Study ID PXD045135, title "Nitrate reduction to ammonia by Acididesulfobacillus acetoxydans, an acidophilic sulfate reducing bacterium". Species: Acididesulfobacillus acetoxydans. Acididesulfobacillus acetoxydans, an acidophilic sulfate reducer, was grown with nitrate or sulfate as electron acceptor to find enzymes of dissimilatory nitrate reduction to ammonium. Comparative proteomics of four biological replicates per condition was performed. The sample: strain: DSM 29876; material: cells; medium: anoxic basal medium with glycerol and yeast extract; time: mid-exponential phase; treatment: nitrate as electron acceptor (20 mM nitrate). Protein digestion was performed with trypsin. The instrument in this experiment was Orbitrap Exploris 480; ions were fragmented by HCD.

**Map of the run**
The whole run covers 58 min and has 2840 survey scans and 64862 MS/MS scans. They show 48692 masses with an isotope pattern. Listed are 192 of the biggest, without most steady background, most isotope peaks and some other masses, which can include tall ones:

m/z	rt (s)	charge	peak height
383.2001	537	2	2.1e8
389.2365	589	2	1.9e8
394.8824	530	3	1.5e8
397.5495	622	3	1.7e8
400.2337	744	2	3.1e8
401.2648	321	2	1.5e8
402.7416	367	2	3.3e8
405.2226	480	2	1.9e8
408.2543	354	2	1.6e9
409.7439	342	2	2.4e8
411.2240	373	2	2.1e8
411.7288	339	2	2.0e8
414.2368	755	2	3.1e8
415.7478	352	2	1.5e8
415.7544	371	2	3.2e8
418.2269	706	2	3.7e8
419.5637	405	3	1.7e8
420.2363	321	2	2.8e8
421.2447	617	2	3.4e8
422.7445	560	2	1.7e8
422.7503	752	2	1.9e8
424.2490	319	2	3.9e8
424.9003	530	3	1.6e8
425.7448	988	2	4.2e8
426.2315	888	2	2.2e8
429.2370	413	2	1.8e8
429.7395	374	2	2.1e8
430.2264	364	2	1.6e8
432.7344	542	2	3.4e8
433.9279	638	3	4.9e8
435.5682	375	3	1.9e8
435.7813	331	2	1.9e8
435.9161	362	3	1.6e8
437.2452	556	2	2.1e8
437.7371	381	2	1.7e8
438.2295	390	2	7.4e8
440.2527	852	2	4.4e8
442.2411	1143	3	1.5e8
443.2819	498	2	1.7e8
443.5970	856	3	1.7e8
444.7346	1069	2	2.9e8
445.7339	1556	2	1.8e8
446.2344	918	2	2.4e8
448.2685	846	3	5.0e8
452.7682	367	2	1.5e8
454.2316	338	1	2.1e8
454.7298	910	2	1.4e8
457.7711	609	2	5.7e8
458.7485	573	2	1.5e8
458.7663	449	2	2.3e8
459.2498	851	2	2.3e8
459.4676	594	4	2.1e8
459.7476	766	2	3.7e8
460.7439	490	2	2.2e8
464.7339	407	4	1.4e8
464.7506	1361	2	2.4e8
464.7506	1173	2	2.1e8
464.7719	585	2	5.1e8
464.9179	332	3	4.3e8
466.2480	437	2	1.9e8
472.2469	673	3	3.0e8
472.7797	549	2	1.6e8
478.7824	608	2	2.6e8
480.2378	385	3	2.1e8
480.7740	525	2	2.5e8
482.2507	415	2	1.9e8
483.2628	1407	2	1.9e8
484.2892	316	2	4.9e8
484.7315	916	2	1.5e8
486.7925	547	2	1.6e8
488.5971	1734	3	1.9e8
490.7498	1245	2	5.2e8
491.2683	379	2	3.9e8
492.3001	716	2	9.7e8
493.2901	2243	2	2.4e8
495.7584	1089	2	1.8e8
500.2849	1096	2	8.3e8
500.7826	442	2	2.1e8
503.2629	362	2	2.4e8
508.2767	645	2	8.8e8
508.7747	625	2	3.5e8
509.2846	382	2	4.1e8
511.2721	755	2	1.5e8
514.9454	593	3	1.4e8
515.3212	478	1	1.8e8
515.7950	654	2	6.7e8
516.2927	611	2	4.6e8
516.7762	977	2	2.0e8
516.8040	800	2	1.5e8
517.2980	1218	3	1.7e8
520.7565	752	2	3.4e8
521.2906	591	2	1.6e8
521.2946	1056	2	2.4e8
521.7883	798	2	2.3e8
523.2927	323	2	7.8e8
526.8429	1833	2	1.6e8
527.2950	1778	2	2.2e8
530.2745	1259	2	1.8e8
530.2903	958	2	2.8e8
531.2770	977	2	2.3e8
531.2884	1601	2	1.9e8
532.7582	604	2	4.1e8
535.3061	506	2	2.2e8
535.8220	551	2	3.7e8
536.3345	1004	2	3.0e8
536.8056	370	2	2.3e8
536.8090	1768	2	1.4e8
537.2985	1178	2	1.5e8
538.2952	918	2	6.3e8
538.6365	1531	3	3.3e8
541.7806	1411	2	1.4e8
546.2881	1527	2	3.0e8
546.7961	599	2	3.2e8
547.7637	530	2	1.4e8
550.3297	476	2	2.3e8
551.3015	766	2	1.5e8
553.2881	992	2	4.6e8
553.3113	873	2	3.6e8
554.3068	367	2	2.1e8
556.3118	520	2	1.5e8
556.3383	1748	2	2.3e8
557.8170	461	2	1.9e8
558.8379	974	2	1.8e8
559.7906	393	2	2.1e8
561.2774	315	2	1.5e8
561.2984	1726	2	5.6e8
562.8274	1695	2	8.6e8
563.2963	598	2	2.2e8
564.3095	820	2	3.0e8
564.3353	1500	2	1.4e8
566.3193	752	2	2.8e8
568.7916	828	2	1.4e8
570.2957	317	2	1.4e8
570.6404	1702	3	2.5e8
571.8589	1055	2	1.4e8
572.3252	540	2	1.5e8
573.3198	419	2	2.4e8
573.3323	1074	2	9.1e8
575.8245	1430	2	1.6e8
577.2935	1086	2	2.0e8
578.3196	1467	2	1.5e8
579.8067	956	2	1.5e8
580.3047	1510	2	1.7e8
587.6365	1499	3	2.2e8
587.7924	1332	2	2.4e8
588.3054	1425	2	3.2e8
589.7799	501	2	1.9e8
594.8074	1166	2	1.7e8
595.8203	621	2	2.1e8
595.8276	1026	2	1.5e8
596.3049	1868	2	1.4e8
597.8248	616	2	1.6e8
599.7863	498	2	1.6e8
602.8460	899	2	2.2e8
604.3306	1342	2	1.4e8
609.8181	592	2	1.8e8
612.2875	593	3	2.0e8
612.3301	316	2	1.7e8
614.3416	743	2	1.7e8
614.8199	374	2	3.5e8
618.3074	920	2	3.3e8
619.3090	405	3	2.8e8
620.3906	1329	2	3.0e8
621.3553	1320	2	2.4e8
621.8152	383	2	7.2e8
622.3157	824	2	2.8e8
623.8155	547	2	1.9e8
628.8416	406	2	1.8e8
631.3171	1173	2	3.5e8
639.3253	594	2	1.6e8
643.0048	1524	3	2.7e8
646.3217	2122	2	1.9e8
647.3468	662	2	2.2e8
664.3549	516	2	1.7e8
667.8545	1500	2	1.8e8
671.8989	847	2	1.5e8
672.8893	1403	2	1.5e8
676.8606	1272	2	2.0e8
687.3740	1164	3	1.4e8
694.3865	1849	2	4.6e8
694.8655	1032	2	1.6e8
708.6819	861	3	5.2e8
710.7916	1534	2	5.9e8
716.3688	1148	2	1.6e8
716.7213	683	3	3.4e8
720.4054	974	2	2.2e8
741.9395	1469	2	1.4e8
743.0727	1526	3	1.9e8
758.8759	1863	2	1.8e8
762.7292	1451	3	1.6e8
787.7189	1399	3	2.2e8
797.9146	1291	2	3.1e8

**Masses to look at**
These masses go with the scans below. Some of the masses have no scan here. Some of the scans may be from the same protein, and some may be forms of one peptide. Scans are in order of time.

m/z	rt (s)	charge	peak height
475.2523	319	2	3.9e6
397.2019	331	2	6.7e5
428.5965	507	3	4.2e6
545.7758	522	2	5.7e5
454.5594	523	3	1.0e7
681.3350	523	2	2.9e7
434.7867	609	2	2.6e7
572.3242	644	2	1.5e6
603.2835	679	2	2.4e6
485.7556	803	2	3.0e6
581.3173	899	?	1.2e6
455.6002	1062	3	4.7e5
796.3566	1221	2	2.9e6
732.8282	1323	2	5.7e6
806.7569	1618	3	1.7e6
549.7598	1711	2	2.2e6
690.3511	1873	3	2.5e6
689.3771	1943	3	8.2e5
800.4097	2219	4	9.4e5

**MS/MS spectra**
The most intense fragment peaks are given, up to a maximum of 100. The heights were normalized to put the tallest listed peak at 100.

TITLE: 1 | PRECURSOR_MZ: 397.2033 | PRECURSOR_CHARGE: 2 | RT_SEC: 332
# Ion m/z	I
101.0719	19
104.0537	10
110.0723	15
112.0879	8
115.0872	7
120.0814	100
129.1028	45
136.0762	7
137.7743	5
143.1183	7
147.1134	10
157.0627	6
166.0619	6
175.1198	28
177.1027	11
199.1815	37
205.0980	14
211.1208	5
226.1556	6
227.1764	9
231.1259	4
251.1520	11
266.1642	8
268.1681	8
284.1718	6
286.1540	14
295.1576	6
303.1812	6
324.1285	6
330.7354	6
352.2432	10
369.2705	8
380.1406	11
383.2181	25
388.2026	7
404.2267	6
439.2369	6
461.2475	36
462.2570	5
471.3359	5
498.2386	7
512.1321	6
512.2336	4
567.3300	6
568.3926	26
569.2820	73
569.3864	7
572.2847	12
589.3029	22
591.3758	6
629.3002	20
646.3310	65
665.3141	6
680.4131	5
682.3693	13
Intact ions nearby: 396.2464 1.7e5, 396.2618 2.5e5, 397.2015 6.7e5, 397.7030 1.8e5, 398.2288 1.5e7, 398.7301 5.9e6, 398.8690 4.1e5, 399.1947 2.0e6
Best match: FGQGTQR
Confidence in the match: 99%
Also possible: -
Source protein: Glycoside hydrolase/deacetylase, beta/alpha-barrel (DEACI_0287, A0A8S0WVK5)
Fragment matches:
101.0719: imm. Q
112.0879: imm. R-17
120.0814: imm. F
175.1198: y1
177.1027: a2
205.0980: b2
231.1259: y4^2
286.1540: y2-17
295.1576: y5^2
303.1812: y2
388.2026: precursor-18^2
404.2267: y3
461.2475: y4
572.2847: y5-17
589.3029: y5
629.3002: y6-17
646.3310: y6

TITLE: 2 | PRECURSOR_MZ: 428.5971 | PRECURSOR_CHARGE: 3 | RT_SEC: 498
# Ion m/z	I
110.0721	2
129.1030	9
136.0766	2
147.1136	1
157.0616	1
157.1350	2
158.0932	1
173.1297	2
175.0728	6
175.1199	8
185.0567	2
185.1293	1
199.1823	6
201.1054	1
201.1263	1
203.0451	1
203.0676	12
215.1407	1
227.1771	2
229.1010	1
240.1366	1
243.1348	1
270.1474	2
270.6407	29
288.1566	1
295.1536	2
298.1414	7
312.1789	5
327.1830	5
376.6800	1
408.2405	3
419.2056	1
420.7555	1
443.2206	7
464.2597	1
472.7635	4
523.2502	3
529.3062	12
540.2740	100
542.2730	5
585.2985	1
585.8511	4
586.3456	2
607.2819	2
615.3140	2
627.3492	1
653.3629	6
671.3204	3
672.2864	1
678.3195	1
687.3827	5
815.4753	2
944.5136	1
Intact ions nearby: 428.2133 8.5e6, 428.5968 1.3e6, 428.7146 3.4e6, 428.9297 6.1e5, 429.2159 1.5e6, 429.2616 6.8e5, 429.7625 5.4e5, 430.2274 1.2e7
Best match: LILEKPREGTK
Confidence in the match: 90%
Also possible: -
Source protein: DNA-directed RNA polymerase subunit omega (rpoZ, A0A8S0WHP3)
Fragment matches:
129.1030: y1-18
147.1136: y1
199.1823: a2
227.1771: b2
288.1566: y3-17
408.2405: y7^2
472.7635: y8^2
529.3062: y9^2
585.8511: y10^2
687.3827: y6
815.4753: y7
944.5136: y8

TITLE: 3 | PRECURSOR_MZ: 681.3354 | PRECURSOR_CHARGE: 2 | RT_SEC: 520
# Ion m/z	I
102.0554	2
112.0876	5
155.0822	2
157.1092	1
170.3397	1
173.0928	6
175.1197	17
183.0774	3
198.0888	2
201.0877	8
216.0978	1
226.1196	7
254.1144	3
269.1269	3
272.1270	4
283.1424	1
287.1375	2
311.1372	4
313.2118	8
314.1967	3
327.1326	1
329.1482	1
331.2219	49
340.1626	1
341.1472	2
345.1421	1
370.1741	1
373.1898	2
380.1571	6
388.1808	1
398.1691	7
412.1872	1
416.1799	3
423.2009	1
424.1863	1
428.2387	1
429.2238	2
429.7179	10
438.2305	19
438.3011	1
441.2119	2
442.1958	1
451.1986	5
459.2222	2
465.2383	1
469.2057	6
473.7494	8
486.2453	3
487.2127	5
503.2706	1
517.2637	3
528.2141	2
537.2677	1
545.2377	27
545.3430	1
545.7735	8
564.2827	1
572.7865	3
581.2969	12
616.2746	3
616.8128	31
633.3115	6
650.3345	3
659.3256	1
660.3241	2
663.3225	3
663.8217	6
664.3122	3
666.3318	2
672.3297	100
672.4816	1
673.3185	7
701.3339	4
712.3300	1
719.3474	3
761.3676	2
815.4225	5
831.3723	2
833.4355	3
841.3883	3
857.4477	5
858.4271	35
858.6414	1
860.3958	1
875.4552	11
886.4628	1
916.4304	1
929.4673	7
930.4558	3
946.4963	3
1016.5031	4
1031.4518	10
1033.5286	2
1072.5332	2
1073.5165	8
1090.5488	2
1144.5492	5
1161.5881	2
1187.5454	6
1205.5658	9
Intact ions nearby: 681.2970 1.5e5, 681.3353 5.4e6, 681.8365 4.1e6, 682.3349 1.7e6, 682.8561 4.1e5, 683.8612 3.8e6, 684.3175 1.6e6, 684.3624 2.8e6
Best match: EAAGSAPQFGDRR
Confidence in the match: 99%
Also possible: -
Source protein: Delta-aminolevulinic acid dehydratase (DEACI_2420, A0A8S0WGB8)
Fragment matches:
102.0554: a1
112.0876: imm. R-17
157.1092: y1-18
173.0928: a2
175.1197: y1
183.0774: b2-18
198.0888: internal AGS-18
201.0877: b2
216.0978: internal AGS
226.1196: internal PQ
254.1144: b3-18
272.1270: b3
287.1375: internal AAGS
311.1372: b4-18
313.2118: y2-18
314.1967: y2-17
329.1482: b4
331.2219: y2
373.1898: internal PQF
398.1691: b5-18
416.1799: b5
428.2387: y3-18
429.2238: y3-17
429.7179: y7-17^2
438.2305: y7^2
459.2222: a6
465.2383: y8-17^2
469.2057: b6-18
473.7494: y8^2
486.2453: y4-17
487.2127: b6
503.2706: y4
517.2637: y9^2
537.2677: y10-17^2
545.2377: internal PQFGD
545.7735: y10^2
572.7865: y11-17^2
581.2969: y11^2
616.8128: y12^2
633.3115: y5-17
650.3345: y5
672.3297: precursor-18^2
712.3300: b8
761.3676: y6-17
841.3883: b9-18
857.4477: y7-18
858.4271: y7-17
875.4552: y7
916.4304: b10
929.4673: y8-17
946.4963: y8
1016.5031: y9-17
1031.4518: b11
1033.5286: y9
1072.5332: y10-18
1073.5165: y10-17
1090.5488: y10
1144.5492: y11-17
1161.5881: y11
1187.5454: b12

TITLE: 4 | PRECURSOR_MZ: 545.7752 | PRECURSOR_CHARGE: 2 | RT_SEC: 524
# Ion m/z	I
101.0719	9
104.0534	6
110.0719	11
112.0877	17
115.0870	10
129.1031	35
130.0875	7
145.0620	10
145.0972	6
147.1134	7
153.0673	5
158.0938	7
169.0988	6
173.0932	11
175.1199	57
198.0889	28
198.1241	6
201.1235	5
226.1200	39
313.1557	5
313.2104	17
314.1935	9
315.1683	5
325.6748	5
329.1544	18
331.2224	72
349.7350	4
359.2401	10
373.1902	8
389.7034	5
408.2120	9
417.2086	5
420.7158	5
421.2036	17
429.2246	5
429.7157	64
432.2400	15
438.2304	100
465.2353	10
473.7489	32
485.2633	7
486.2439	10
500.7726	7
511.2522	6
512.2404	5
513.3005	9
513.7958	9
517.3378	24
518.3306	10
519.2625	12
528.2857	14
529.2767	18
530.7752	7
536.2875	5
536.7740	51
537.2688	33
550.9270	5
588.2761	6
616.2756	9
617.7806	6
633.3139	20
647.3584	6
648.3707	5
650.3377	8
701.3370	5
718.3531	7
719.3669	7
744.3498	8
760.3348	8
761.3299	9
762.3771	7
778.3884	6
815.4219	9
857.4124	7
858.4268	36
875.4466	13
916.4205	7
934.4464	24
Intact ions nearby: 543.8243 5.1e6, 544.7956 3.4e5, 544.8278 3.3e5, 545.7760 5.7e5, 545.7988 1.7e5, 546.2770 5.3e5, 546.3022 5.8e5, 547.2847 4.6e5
Relative to scan 3, the neutral mass is about 271.12 Da lighter. The two peak together, so the shorter may have broken off the longer in the ion source. Recurring here: scan 3's y1, y2, y5, y7, y7^2 and y8^2. Shifted by that mass: that scan's b5 to 145.0620 (b2 here), b11 to 760.3348 (b8 here), b12 to 916.4205 (b9 here).
Best match: GSAPQFGDRR
Confidence in the match: 99%
Also possible: -
Source protein: Delta-aminolevulinic acid dehydratase (DEACI_2420, A0A8S0WGB8)
Fragment matches:
101.0719: imm. Q
112.0877: imm. R-17
145.0620: b2
158.0938: y1-17
169.0988: internal AP
175.1199: y1
198.0889: b3-18
198.1241: internal PQ-28
226.1200: internal PQ
313.1557: b4
313.2104: y2-18
314.1935: y2-17
325.6748: y5^2
331.2224: y2
373.1902: internal PQF
389.7034: y6^2
429.2246: y3-17
429.7157: y7-17^2
438.2304: y7^2
465.2353: y8-17^2
473.7489: y8^2
485.2633: y4-18
486.2439: y4-17
536.7740: precursor-18^2
537.2688: precursor-17^2
588.2761: b6
633.3139: y5-17
650.3377: y5
701.3370: internal PQFGDR
760.3348: b8
778.3884: y6
858.4268: y7-17
875.4466: y7
916.4205: b9

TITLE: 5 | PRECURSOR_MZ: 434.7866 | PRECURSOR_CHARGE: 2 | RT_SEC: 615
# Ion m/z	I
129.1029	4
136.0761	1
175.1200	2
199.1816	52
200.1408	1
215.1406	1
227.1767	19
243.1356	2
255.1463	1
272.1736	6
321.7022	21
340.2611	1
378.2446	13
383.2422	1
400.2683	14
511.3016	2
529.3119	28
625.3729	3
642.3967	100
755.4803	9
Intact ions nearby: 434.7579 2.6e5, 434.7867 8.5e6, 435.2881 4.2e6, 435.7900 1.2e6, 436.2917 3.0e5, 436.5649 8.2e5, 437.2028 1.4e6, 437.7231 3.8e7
Against scan 2, the neutral mass is about 415.21 Da lighter. Shared peaks include scan 2's b2. Shifted by that mass, divided by the ion's charge: scan 2's y6 to 272.1736 (y2 here), y7 to 400.2683 (y3 here), y8 to 529.3119 (y4 here), y9^2 to 321.7022 (y5^2 here), y10^2 to 378.2446 (y6^2 here).
Best match: LILEKPR
Confidence in the match: 99%
Also possible: -
Source protein: DNA-directed RNA polymerase subunit omega (rpoZ, A0A8S0WHP3)
Fragment matches:
175.1200: y1
199.1816: a2
215.1406: internal LE-28
227.1767: b2
243.1356: internal LE
255.1463: y2-17
272.1736: y2
321.7022: y5^2
340.2611: b3
378.2446: y6^2
383.2422: y3-17
400.2683: y3
511.3016: y4-18
529.3119: y4
625.3729: y5-17
642.3967: y5
755.4803: y6

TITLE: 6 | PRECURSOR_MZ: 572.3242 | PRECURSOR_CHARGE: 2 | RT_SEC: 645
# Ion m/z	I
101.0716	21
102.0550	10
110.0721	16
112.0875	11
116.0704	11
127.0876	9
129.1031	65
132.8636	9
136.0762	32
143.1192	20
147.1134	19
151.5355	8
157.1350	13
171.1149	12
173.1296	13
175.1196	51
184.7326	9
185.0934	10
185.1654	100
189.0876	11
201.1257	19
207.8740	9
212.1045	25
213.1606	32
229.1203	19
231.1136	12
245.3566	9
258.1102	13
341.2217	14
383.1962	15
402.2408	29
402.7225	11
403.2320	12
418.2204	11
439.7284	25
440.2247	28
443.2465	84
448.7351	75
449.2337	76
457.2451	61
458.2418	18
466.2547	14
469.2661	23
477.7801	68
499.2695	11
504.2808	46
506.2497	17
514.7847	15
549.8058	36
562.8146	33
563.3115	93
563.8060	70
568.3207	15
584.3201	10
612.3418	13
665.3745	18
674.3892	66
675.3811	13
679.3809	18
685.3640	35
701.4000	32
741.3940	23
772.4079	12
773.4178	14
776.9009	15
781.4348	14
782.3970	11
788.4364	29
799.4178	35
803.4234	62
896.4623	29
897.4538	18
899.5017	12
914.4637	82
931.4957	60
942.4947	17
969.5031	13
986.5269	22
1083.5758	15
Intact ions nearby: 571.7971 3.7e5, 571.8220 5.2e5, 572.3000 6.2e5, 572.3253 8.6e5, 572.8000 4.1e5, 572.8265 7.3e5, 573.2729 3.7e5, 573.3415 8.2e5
Best match: VIQEGITNAAK
Confidence in the match: 99%
Also possible: -
Source protein: histidine kinase (DEACI_0566, A0A8S0Y315)
Fragment matches:
101.0716: imm. Q
102.0550: imm. E
129.1031: y1-18
147.1134: y1
185.1654: a2
201.1257: y2-17
213.1606: b2
341.2217: b3
403.2320: y4
457.2451: y9-18^2
466.2547: y9^2
504.2808: y5
563.3115: precursor-18^2
563.8060: precursor-17^2
674.3892: y7
803.4234: y8
914.4637: y9-17
931.4957: y9

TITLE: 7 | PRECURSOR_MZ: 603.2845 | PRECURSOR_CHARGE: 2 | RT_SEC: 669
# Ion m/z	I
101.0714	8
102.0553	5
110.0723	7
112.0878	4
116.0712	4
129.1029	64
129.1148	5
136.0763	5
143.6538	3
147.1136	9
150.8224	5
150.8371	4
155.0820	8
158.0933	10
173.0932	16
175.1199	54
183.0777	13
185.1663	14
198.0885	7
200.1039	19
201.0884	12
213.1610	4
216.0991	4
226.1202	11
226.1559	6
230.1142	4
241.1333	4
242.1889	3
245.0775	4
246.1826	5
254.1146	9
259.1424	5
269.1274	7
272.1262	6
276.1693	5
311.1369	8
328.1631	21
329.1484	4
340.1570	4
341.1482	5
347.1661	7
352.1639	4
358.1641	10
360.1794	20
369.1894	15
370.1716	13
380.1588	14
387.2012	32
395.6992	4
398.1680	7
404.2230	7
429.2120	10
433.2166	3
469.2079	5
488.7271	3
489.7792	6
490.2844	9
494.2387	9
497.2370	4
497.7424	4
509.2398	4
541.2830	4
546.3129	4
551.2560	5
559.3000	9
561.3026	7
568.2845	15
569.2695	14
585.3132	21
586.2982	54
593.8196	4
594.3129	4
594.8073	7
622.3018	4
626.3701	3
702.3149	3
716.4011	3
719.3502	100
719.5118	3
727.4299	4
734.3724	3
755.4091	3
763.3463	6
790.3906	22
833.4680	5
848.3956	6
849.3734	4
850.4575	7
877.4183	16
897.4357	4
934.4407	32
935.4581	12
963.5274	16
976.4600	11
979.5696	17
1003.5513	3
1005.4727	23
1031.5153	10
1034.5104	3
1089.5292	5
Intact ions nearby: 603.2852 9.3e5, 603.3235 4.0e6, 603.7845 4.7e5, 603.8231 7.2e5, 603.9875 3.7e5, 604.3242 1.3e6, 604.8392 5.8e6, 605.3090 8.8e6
Compared with scan 3, the neutral mass is about 156.10 Da lighter. The peaks in common include that scan's b2, b3, b4 and y1. Shifted by that mass, divided by the ion's charge: that scan's y4 to 347.1661 (y3 here), y5 to 494.2387 (y4 here), y7 to 719.3502 (y6 here), y7^2 to 360.1794 (y6^2 here), y8 to 790.3906 (y7 here).
Best match: EAAGSAPQFGDR
Confidence in the match: 99%
Also possible: -
Source protein: Delta-aminolevulinic acid dehydratase (DEACI_2420, A0A8S0WGB8)
Fragment matches:
101.0714: imm. Q
102.0553: a1
112.0878: imm. R-17
129.1148: imm. R
158.0933: y1-17
173.0932: a2
175.1199: y1
183.0777: b2-18
198.0885: internal AGS-18
200.1039: internal AAG
201.0884: b2
216.0991: internal AGS
254.1146: b3-18
272.1262: b3
311.1369: b4-18
329.1484: b4
347.1661: y3
360.1794: y6^2
395.6992: y7^2
398.1680: b5-18
469.2079: b6-18
494.2387: y4
622.3018: y5
702.3149: y6-17
719.3502: y6
790.3906: y7
877.4183: y8
934.4407: y9
1005.4727: y10

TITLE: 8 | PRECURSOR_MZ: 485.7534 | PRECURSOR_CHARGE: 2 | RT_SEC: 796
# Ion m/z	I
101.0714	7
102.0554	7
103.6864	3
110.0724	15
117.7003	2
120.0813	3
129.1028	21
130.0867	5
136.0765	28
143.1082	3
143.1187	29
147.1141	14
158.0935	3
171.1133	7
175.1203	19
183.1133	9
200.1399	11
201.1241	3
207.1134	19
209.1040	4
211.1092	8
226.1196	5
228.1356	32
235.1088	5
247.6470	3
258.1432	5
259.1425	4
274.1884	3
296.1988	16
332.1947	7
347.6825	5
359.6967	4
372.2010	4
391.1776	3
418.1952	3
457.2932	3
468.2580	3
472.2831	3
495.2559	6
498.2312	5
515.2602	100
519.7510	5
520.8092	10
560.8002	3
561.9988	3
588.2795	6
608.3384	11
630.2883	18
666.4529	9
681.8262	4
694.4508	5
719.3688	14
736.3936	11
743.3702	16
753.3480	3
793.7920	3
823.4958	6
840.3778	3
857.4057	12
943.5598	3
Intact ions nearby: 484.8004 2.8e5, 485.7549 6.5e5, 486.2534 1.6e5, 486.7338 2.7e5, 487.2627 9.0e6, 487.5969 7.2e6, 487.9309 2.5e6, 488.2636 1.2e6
Best match: LNIDPQDR
Confidence in the match: 99%
Also possible: -
Source protein: ABC transporter (DEACI_1011, A0A8S0W245)
Fragment matches:
101.0714: imm. Q
158.0935: y1-17
175.1203: y1
200.1399: a2
211.1092: b2-17
228.1356: b2
498.2312: y4-17
515.2602: y4
630.2883: y5
743.3702: y6

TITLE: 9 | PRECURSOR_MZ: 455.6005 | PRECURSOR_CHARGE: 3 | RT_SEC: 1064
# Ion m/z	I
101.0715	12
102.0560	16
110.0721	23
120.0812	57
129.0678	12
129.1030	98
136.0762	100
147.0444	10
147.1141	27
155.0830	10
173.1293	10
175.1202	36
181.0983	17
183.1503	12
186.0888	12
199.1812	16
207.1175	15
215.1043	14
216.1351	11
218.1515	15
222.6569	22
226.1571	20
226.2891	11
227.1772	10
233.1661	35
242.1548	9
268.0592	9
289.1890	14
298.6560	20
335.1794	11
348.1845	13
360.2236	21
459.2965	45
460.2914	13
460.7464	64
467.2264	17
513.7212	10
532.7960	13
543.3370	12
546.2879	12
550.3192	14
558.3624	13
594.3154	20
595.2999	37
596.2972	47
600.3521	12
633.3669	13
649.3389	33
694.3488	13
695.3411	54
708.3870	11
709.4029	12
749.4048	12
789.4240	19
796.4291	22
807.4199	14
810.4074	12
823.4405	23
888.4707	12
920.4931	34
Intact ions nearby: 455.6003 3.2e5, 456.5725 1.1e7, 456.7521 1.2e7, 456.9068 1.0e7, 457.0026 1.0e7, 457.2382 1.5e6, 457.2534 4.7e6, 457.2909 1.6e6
Best match: VDSKYTLVVAAAK
Confidence in the match: 99%
Also possible: -
Source protein: DNA-directed RNA polymerase subunit omega (rpoZ, A0A8S0WHP3)
Fragment matches:
129.1030: y1-18
136.0762: imm. Y
147.1141: y1
215.1043: b2
218.1515: y2
289.1890: y3
360.2236: y4
459.2965: y5
558.3624: y6
633.3669: y12^2
694.3488: b6
789.4240: b7-18
807.4199: b7
Another precursor seems to contribute: YQGVPKLDYER, charge 3, m/z 456.57; its peaks: y1 175.1202, y3 467.2264, y5 695.3411, y6 823.4405, y7 920.4931

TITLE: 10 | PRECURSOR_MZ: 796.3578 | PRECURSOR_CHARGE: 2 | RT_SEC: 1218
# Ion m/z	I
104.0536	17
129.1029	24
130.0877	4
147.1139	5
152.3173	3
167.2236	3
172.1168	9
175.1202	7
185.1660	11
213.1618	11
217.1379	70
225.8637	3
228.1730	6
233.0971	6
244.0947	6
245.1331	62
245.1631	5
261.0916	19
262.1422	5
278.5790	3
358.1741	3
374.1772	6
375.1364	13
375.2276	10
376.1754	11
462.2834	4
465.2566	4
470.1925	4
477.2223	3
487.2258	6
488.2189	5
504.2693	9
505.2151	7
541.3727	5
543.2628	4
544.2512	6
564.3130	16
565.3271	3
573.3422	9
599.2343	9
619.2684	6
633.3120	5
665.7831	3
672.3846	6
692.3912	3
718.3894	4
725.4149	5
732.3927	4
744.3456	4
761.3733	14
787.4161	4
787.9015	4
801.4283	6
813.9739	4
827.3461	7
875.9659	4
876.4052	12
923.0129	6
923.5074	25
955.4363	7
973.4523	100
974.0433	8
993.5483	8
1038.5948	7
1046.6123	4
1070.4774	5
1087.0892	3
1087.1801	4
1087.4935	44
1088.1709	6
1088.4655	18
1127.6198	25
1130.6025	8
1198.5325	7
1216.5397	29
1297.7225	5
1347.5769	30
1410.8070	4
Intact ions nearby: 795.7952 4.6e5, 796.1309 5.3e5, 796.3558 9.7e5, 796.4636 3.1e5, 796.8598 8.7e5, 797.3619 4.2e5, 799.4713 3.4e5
Best match: MLMENPDQEELDK
Confidence in the match: 99%
Also possible: -
Source protein: DNA-directed RNA polymerase subunit omega (rpoZ, A0A8S0WHP3)
Fragment matches:
104.0536: imm. M
129.1029: y1-18
130.0877: y1-17
147.1139: y1
217.1379: a2
233.0971: internal ME-28
244.0947: internal EN
245.1331: b2
261.0916: internal ME
262.1422: y2
374.1772: internal LME
375.1364: internal MEN
375.2276: y3
376.1754: b3
470.1925: internal PDQE
477.2223: a4
487.2258: y8^2
488.2189: internal LMEN
504.2693: y4
505.2151: b4
544.2512: y9^2
599.2343: internal PDQEE
619.2684: b5
633.3120: y5
665.7831: y11-17^2
744.3456: y6-17
761.3733: y6
876.4052: y7
955.4363: y8-18
973.4523: y8
1070.4774: y9-17
1087.4935: y9
1198.5325: y10-18
1216.5397: y10
1347.5769: y11
Another precursor seems to contribute: VIVKTPHEALGIPTKEANAAGLR, charge 3, m/z 795.80; its peaks: y1 175.1202, b2 213.1618, b5 541.3727, y7 672.3846, y8 801.4283, y11 1127.6198, y13 1297.7225, y14 1410.8070

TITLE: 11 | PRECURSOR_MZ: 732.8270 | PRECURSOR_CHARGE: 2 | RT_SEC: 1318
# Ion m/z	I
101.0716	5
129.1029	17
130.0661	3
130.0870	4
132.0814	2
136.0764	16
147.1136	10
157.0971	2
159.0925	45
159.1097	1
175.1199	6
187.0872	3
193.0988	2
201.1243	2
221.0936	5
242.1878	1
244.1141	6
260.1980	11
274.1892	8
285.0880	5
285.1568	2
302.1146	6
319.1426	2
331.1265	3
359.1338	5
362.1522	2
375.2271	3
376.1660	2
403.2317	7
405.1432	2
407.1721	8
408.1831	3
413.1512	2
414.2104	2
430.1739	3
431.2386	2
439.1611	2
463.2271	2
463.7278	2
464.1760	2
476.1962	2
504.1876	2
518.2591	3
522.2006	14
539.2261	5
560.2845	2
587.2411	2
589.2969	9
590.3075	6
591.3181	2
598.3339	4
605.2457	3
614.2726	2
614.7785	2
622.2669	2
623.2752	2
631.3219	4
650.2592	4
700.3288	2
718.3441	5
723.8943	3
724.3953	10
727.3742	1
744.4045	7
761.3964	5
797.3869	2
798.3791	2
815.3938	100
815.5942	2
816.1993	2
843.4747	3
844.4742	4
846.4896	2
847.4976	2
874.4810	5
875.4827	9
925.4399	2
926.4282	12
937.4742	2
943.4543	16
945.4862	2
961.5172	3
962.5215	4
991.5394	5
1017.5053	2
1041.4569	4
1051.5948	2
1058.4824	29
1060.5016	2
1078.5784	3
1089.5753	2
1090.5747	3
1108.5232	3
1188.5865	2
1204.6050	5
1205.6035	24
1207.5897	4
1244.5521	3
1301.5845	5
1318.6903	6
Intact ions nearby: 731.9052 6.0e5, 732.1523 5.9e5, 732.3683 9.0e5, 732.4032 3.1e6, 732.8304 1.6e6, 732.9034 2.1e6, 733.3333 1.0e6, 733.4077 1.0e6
Best match: YGWDQPEADEVR
Confidence in the match: 99%
Also possible: -
Source protein: Arylformamidase (DEACI_1601, A0A8S0W2S5)
Fragment matches:
101.0716: imm. Q
136.0764: imm. Y
159.0925: imm. W
175.1199: y1
193.0988: a2
221.0936: b2
274.1892: y2
302.1146: internal WD
403.2317: y3
407.1721: b3
430.1739: internal WDQ
463.2271: y8-18^2
463.7278: y8-18^2 iso1
504.1876: b4-18
518.2591: y4
522.2006: b4
589.2969: y5
614.2726: y10-17^2
614.7785: y10-17^2 iso1
622.2669: a5
650.2592: b5
700.3288: y6-18
718.3441: y6
797.3869: y7-18
815.3938: y7
925.4399: y8-18
926.4282: y8-17
943.4543: y8
1041.4569: y9-17
1058.4824: y9
1244.5521: y10
1301.5845: y11
Another precursor seems to contribute: RQELAYLSQDLK, charge 2, m/z 732.40; its peaks: y1 147.1136, y2 260.1980, y3 375.2271, b3 414.2104, b5 598.3339, b6 761.3964, b7 874.4810, b8 961.5172, b9 1089.5753, b10 1204.6050

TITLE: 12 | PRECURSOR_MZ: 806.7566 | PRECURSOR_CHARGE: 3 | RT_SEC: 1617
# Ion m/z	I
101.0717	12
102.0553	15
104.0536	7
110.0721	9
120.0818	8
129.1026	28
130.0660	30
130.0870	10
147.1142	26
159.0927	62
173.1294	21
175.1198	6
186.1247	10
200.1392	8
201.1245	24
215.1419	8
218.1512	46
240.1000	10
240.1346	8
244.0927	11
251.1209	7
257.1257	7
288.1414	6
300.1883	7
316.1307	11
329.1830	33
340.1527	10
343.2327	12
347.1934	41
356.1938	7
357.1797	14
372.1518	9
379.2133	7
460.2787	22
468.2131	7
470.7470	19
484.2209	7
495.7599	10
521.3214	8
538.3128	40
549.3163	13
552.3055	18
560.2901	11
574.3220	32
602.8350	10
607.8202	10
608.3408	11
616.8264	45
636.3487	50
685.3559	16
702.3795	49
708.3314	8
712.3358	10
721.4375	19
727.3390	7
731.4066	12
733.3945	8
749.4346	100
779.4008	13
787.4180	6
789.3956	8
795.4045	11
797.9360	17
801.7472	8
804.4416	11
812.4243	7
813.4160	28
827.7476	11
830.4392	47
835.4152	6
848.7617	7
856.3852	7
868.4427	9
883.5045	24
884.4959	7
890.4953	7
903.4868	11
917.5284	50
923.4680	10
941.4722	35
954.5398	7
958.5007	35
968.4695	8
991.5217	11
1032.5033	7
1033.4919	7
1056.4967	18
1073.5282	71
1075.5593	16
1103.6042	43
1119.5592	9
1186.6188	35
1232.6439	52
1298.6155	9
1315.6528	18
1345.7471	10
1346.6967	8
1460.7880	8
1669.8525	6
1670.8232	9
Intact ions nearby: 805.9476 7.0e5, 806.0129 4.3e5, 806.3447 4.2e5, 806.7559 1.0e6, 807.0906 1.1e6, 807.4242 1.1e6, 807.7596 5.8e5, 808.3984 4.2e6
Best match: LSGIQHLPAWELDQQQNIEAK
Confidence in the match: 99%
Also possible: -
Source protein: S-adenosyl-L-methionine-dependent methyltransferase (DEACI_2811, A0A8S0X6D3)
Fragment matches:
101.0717: imm. Q
102.0553: imm. E
110.0721: imm. H
129.1026: y1-18
130.0870: y1-17
147.1142: y1
159.0927: imm. W
173.1294: a2
200.1392: y2-18
201.1245: b2
218.1512: y2
240.1346: b3-18
244.0927: internal DQ
257.1257: internal QQ
316.1307: internal WE
329.1830: y3-18
347.1934: y3
356.1938: internal QNI
357.1797: internal LDQ
372.1518: internal DQQ
379.2133: internal IQH
460.2787: y4
470.7470: y8-18^2
484.2209: internal PAWE
552.3055: b10^2
574.3220: y5
607.8202: b11-18^2
616.8264: b11^2
636.3487: b6
685.3559: y6-17
702.3795: y6
712.3358: internal PAWELD
721.4375: a7
749.4346: b7
812.4243: y7-18
813.4160: y7-17
830.4392: y7
835.4152: y14^2
917.5284: b9
941.4722: y8-17
958.5007: y8
1056.4967: y9-17
1073.5282: y9
1103.6042: b10
1186.6188: y10
1232.6439: b11
1315.6528: y11

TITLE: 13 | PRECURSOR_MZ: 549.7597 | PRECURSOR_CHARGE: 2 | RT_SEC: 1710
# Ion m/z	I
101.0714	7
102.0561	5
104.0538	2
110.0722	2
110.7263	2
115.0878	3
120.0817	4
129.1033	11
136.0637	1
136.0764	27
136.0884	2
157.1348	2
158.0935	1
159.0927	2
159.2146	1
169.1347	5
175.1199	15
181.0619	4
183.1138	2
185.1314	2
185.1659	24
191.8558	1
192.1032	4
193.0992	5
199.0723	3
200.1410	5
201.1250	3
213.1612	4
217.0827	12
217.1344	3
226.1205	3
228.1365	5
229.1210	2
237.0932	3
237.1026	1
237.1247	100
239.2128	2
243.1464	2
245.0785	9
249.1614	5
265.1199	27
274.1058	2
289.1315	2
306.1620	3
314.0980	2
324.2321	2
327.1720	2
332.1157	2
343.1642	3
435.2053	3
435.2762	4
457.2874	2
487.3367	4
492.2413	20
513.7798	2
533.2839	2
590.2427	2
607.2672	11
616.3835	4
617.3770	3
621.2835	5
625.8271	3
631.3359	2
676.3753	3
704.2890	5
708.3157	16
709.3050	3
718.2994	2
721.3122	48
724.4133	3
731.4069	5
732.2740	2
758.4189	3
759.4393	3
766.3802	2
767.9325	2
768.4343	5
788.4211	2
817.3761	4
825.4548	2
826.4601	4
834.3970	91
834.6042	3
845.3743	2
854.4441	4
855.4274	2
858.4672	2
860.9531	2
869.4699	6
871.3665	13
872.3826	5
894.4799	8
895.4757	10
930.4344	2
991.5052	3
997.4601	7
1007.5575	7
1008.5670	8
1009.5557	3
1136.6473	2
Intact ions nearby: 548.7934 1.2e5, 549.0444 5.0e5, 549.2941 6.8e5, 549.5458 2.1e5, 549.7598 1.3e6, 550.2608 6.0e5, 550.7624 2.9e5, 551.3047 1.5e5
Best match: TYLNDWMR
Confidence in the match: 99%
Also possible: -
Source protein: ABC transporter (DEACI_1011, A0A8S0W245)
Fragment matches:
104.0538: imm. M
136.0764: imm. Y
158.0935: y1-17
159.0927: imm. W
175.1199: y1
200.1410: internal LN-28
228.1365: internal LN
237.1247: a2
265.1199: b2
289.1315: y2-17
306.1620: y2
343.1642: internal LND
590.2427: b5-17
704.2890: y5-17
721.3122: y5
817.3761: y6-17
834.3970: y6
997.4601: y7
Another precursor seems to contribute: VIDESDALTNKLYDEIRAK, charge 4, m/z 549.04; its peaks: b2 213.1612, y4 487.3367, y5 616.3835, y6 731.4069, y8 1007.5575

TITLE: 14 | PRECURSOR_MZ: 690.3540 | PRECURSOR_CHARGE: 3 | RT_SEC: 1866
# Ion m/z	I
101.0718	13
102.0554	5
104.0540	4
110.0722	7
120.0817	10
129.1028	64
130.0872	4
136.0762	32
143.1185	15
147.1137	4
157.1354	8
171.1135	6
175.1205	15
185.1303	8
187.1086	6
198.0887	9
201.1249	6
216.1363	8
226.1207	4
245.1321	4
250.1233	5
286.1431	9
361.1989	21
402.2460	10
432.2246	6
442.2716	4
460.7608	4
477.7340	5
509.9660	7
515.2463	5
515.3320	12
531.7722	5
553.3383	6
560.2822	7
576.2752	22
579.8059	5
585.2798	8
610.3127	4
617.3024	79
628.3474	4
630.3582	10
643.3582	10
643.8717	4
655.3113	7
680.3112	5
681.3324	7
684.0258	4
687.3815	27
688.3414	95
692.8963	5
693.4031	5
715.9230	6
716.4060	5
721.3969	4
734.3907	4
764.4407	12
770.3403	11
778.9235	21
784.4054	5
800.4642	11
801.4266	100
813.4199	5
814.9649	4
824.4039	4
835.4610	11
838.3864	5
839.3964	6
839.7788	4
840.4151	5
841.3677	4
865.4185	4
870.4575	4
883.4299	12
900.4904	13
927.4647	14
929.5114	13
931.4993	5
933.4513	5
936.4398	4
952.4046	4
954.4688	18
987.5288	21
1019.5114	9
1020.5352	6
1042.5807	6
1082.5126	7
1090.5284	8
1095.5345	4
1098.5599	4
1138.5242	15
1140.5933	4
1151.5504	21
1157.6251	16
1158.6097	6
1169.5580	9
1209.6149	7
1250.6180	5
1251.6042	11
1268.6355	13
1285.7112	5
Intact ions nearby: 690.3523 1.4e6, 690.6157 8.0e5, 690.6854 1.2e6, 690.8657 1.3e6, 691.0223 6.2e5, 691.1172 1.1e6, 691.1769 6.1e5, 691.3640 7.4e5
Best match: SKYFEDLAQSVIAGQQER
Confidence in the match: 99%
Also possible: -
Source protein: Cobalamin (Vitamin B12)-binding domain protein (DEACI_1265, A0A8S0WF24)
Fragment matches:
101.0718: imm. Q
102.0554: imm. E
120.0817: imm. F
136.0762: imm. Y
157.1354: internal LA-28
175.1205: y1
185.1303: internal LA
187.1086: internal SV
216.1363: b2
432.2246: y3
477.7340: b8^2
560.2822: y4
576.2752: b10-18^2
585.2798: b10^2
617.3024: y5
655.3113: b5
688.3414: y6
770.3403: b6
784.4054: y7-17
801.4266: y7
865.4185: b7-18
883.4299: b7
900.4904: y8
927.4647: y16^2
936.4398: b8-18
954.4688: b8
987.5288: y9
1082.5126: b9
1098.5599: y10-17
1151.5504: b10-18
1169.5580: b10
1250.6180: b11-18
1251.6042: b11-17
1268.6355: b11
Another precursor seems to contribute: VDKVNAGENYIGDVKDIELGDLVQR, charge 4, m/z 690.62; its peaks: y3 402.2460, b4 442.2716, y4 515.3320, y5 630.3582, y6 687.3815, y7 800.4642, b8 813.4199, y8 929.5114, b10 1090.5284, y10 1157.6251, y11 1285.7112

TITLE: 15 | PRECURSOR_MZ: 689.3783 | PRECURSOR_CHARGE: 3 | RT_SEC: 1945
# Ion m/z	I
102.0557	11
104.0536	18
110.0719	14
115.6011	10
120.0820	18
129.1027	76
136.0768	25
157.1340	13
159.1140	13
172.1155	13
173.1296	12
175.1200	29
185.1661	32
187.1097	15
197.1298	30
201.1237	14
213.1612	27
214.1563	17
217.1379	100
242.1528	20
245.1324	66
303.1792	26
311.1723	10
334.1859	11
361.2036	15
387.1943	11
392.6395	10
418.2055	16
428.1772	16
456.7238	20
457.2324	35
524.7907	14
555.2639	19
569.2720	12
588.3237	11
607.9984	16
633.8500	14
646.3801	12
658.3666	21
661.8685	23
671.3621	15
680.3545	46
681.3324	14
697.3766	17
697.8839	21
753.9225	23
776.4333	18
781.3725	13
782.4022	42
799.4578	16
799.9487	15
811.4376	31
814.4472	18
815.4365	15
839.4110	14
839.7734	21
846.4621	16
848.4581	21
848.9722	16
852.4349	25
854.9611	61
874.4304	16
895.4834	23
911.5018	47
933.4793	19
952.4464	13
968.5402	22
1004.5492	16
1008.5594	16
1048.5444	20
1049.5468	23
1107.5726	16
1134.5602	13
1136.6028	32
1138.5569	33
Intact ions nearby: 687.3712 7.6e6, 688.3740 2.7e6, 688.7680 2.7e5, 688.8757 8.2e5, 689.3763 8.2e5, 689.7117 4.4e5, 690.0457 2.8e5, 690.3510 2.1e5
Best match: not identified

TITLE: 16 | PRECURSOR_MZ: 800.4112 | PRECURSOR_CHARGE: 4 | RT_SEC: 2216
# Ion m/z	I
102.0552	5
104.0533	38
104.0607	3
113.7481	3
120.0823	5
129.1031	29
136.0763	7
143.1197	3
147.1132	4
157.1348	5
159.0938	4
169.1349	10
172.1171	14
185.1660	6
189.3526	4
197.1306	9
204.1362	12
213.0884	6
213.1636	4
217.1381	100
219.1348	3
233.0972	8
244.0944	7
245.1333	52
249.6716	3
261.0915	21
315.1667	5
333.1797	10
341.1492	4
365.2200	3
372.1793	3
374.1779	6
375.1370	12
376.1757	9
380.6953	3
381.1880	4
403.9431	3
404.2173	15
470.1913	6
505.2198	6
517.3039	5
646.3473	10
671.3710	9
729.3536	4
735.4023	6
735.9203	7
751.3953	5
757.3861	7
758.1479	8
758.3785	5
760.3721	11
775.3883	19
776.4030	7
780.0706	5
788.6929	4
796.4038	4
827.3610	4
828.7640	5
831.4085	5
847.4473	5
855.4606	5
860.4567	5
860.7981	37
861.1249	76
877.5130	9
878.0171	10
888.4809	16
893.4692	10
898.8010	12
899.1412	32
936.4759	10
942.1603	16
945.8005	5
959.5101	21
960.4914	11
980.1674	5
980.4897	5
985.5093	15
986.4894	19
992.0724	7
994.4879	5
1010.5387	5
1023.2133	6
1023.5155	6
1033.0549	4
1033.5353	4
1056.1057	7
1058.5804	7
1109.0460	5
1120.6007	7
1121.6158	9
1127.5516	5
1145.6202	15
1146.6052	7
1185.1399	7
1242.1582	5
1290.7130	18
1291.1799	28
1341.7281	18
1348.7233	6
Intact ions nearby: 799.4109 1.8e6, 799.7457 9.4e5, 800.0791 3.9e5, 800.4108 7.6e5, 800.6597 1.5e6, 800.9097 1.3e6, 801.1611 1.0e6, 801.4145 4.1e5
Against scan 10, the neutral mass is about 1606.91 Da heavier. The peaks in common include that scan's b2, b3, b4 and y1.
Best match: MLMENPDQEELDKGVKPVSVALEEIAEGK
Confidence in the match: 99%
Also possible: -
Source protein: DNA-directed RNA polymerase subunit omega (rpoZ, A0A8S0WHP3)
Fragment matches:
102.0552: imm. E
104.0533: imm. M
129.1031: y1-18
147.1132: y1
169.1349: internal PV-28
197.1306: internal PV
204.1362: y2
213.0884: internal PD
217.1381: a2
233.0972: internal ME-28
244.0944: internal EN
245.1333: b2
261.0915: internal ME
315.1667: y3-18
333.1797: y3
341.1492: internal ENP
372.1793: internal EEL
374.1779: internal LME
375.1370: internal MEN
376.1757: b3
404.2173: y4
470.1913: internal PDQE
505.2198: b4
517.3039: y5
646.3473: y6
671.3710: y13^2
757.3861: y7-18
775.3883: y7
860.7981: y24^3
861.1249: y24^3 iso1
877.5130: y17^2
878.0171: y17^2 iso1
888.4809: y8
898.8010: y25^3
899.1412: y25^3 iso1
959.5101: y9
985.5093: y27^3
1056.1057: y20^2
1058.5804: y10
1120.6007: y21^2
1145.6202: y11
1242.1582: y23^2
1341.7281: y13

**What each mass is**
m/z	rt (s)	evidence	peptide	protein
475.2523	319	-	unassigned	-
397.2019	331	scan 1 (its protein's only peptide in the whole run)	FGQGTQR	Glycoside hydrolase/deacetylase, beta/alpha-barrel (A0A8S0WVK5) (rests on one peptide)
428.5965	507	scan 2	LILEKPREGTK	rpoZ
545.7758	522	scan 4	GSAPQFGDRR	Delta-aminolevulinic acid dehydratase (A0A8S0WGB8)
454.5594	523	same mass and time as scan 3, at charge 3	EAAGSAPQFGDRR	Delta-aminolevulinic acid dehydratase (A0A8S0WGB8)
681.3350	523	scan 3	EAAGSAPQFGDRR	Delta-aminolevulinic acid dehydratase (A0A8S0WGB8)
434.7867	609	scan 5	LILEKPR	rpoZ
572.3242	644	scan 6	VIQEGITNAAK	histidine kinase (A0A8S0Y315)
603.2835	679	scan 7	EAAGSAPQFGDR	Delta-aminolevulinic acid dehydratase (A0A8S0WGB8)
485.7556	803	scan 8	LNIDPQDR	ABC transporter (A0A8S0W245)
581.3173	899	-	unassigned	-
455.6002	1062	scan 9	VDSKYTLVVAAAK	rpoZ
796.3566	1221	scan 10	MLMENPDQEELDK	rpoZ
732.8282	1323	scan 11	YGWDQPEADEVR	Arylformamidase (A0A8S0W2S5)
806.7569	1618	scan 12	LSGIQHLPAWELDQQQNIEAK	S-adenosyl-L-methionine-dependent methyltransferase (A0A8S0X6D3)
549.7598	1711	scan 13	TYLNDWMR	ABC transporter (A0A8S0W245)
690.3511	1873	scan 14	SKYFEDLAQSVIAGQQER	Cobalamin (Vitamin B12)-binding domain protein (A0A8S0WF24)
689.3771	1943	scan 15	unassigned	-
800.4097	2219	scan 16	MLMENPDQEELDKGVKPVSVALEEIAEGK	rpoZ

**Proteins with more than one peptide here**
- Scans 2, 5, 9, 10 and 16: 5 peptides of DNA-directed RNA polymerase subunit omega (rpoZ, A0A8S0WHP3). These scans cover residues 13-25 and 29-68 of its 68 residues.
- Scans 3, 4 and 7: 3 peptides of Delta-aminolevulinic acid dehydratase (DEACI_2420, A0A8S0WGB8). These scans cover residues 205-217 of its 324 residues.
- Scans 8 and 13: 2 peptides of ABC transporter (DEACI_1011, A0A8S0W245). These scans cover residues 83-90 and 117-124 of its 232 residues.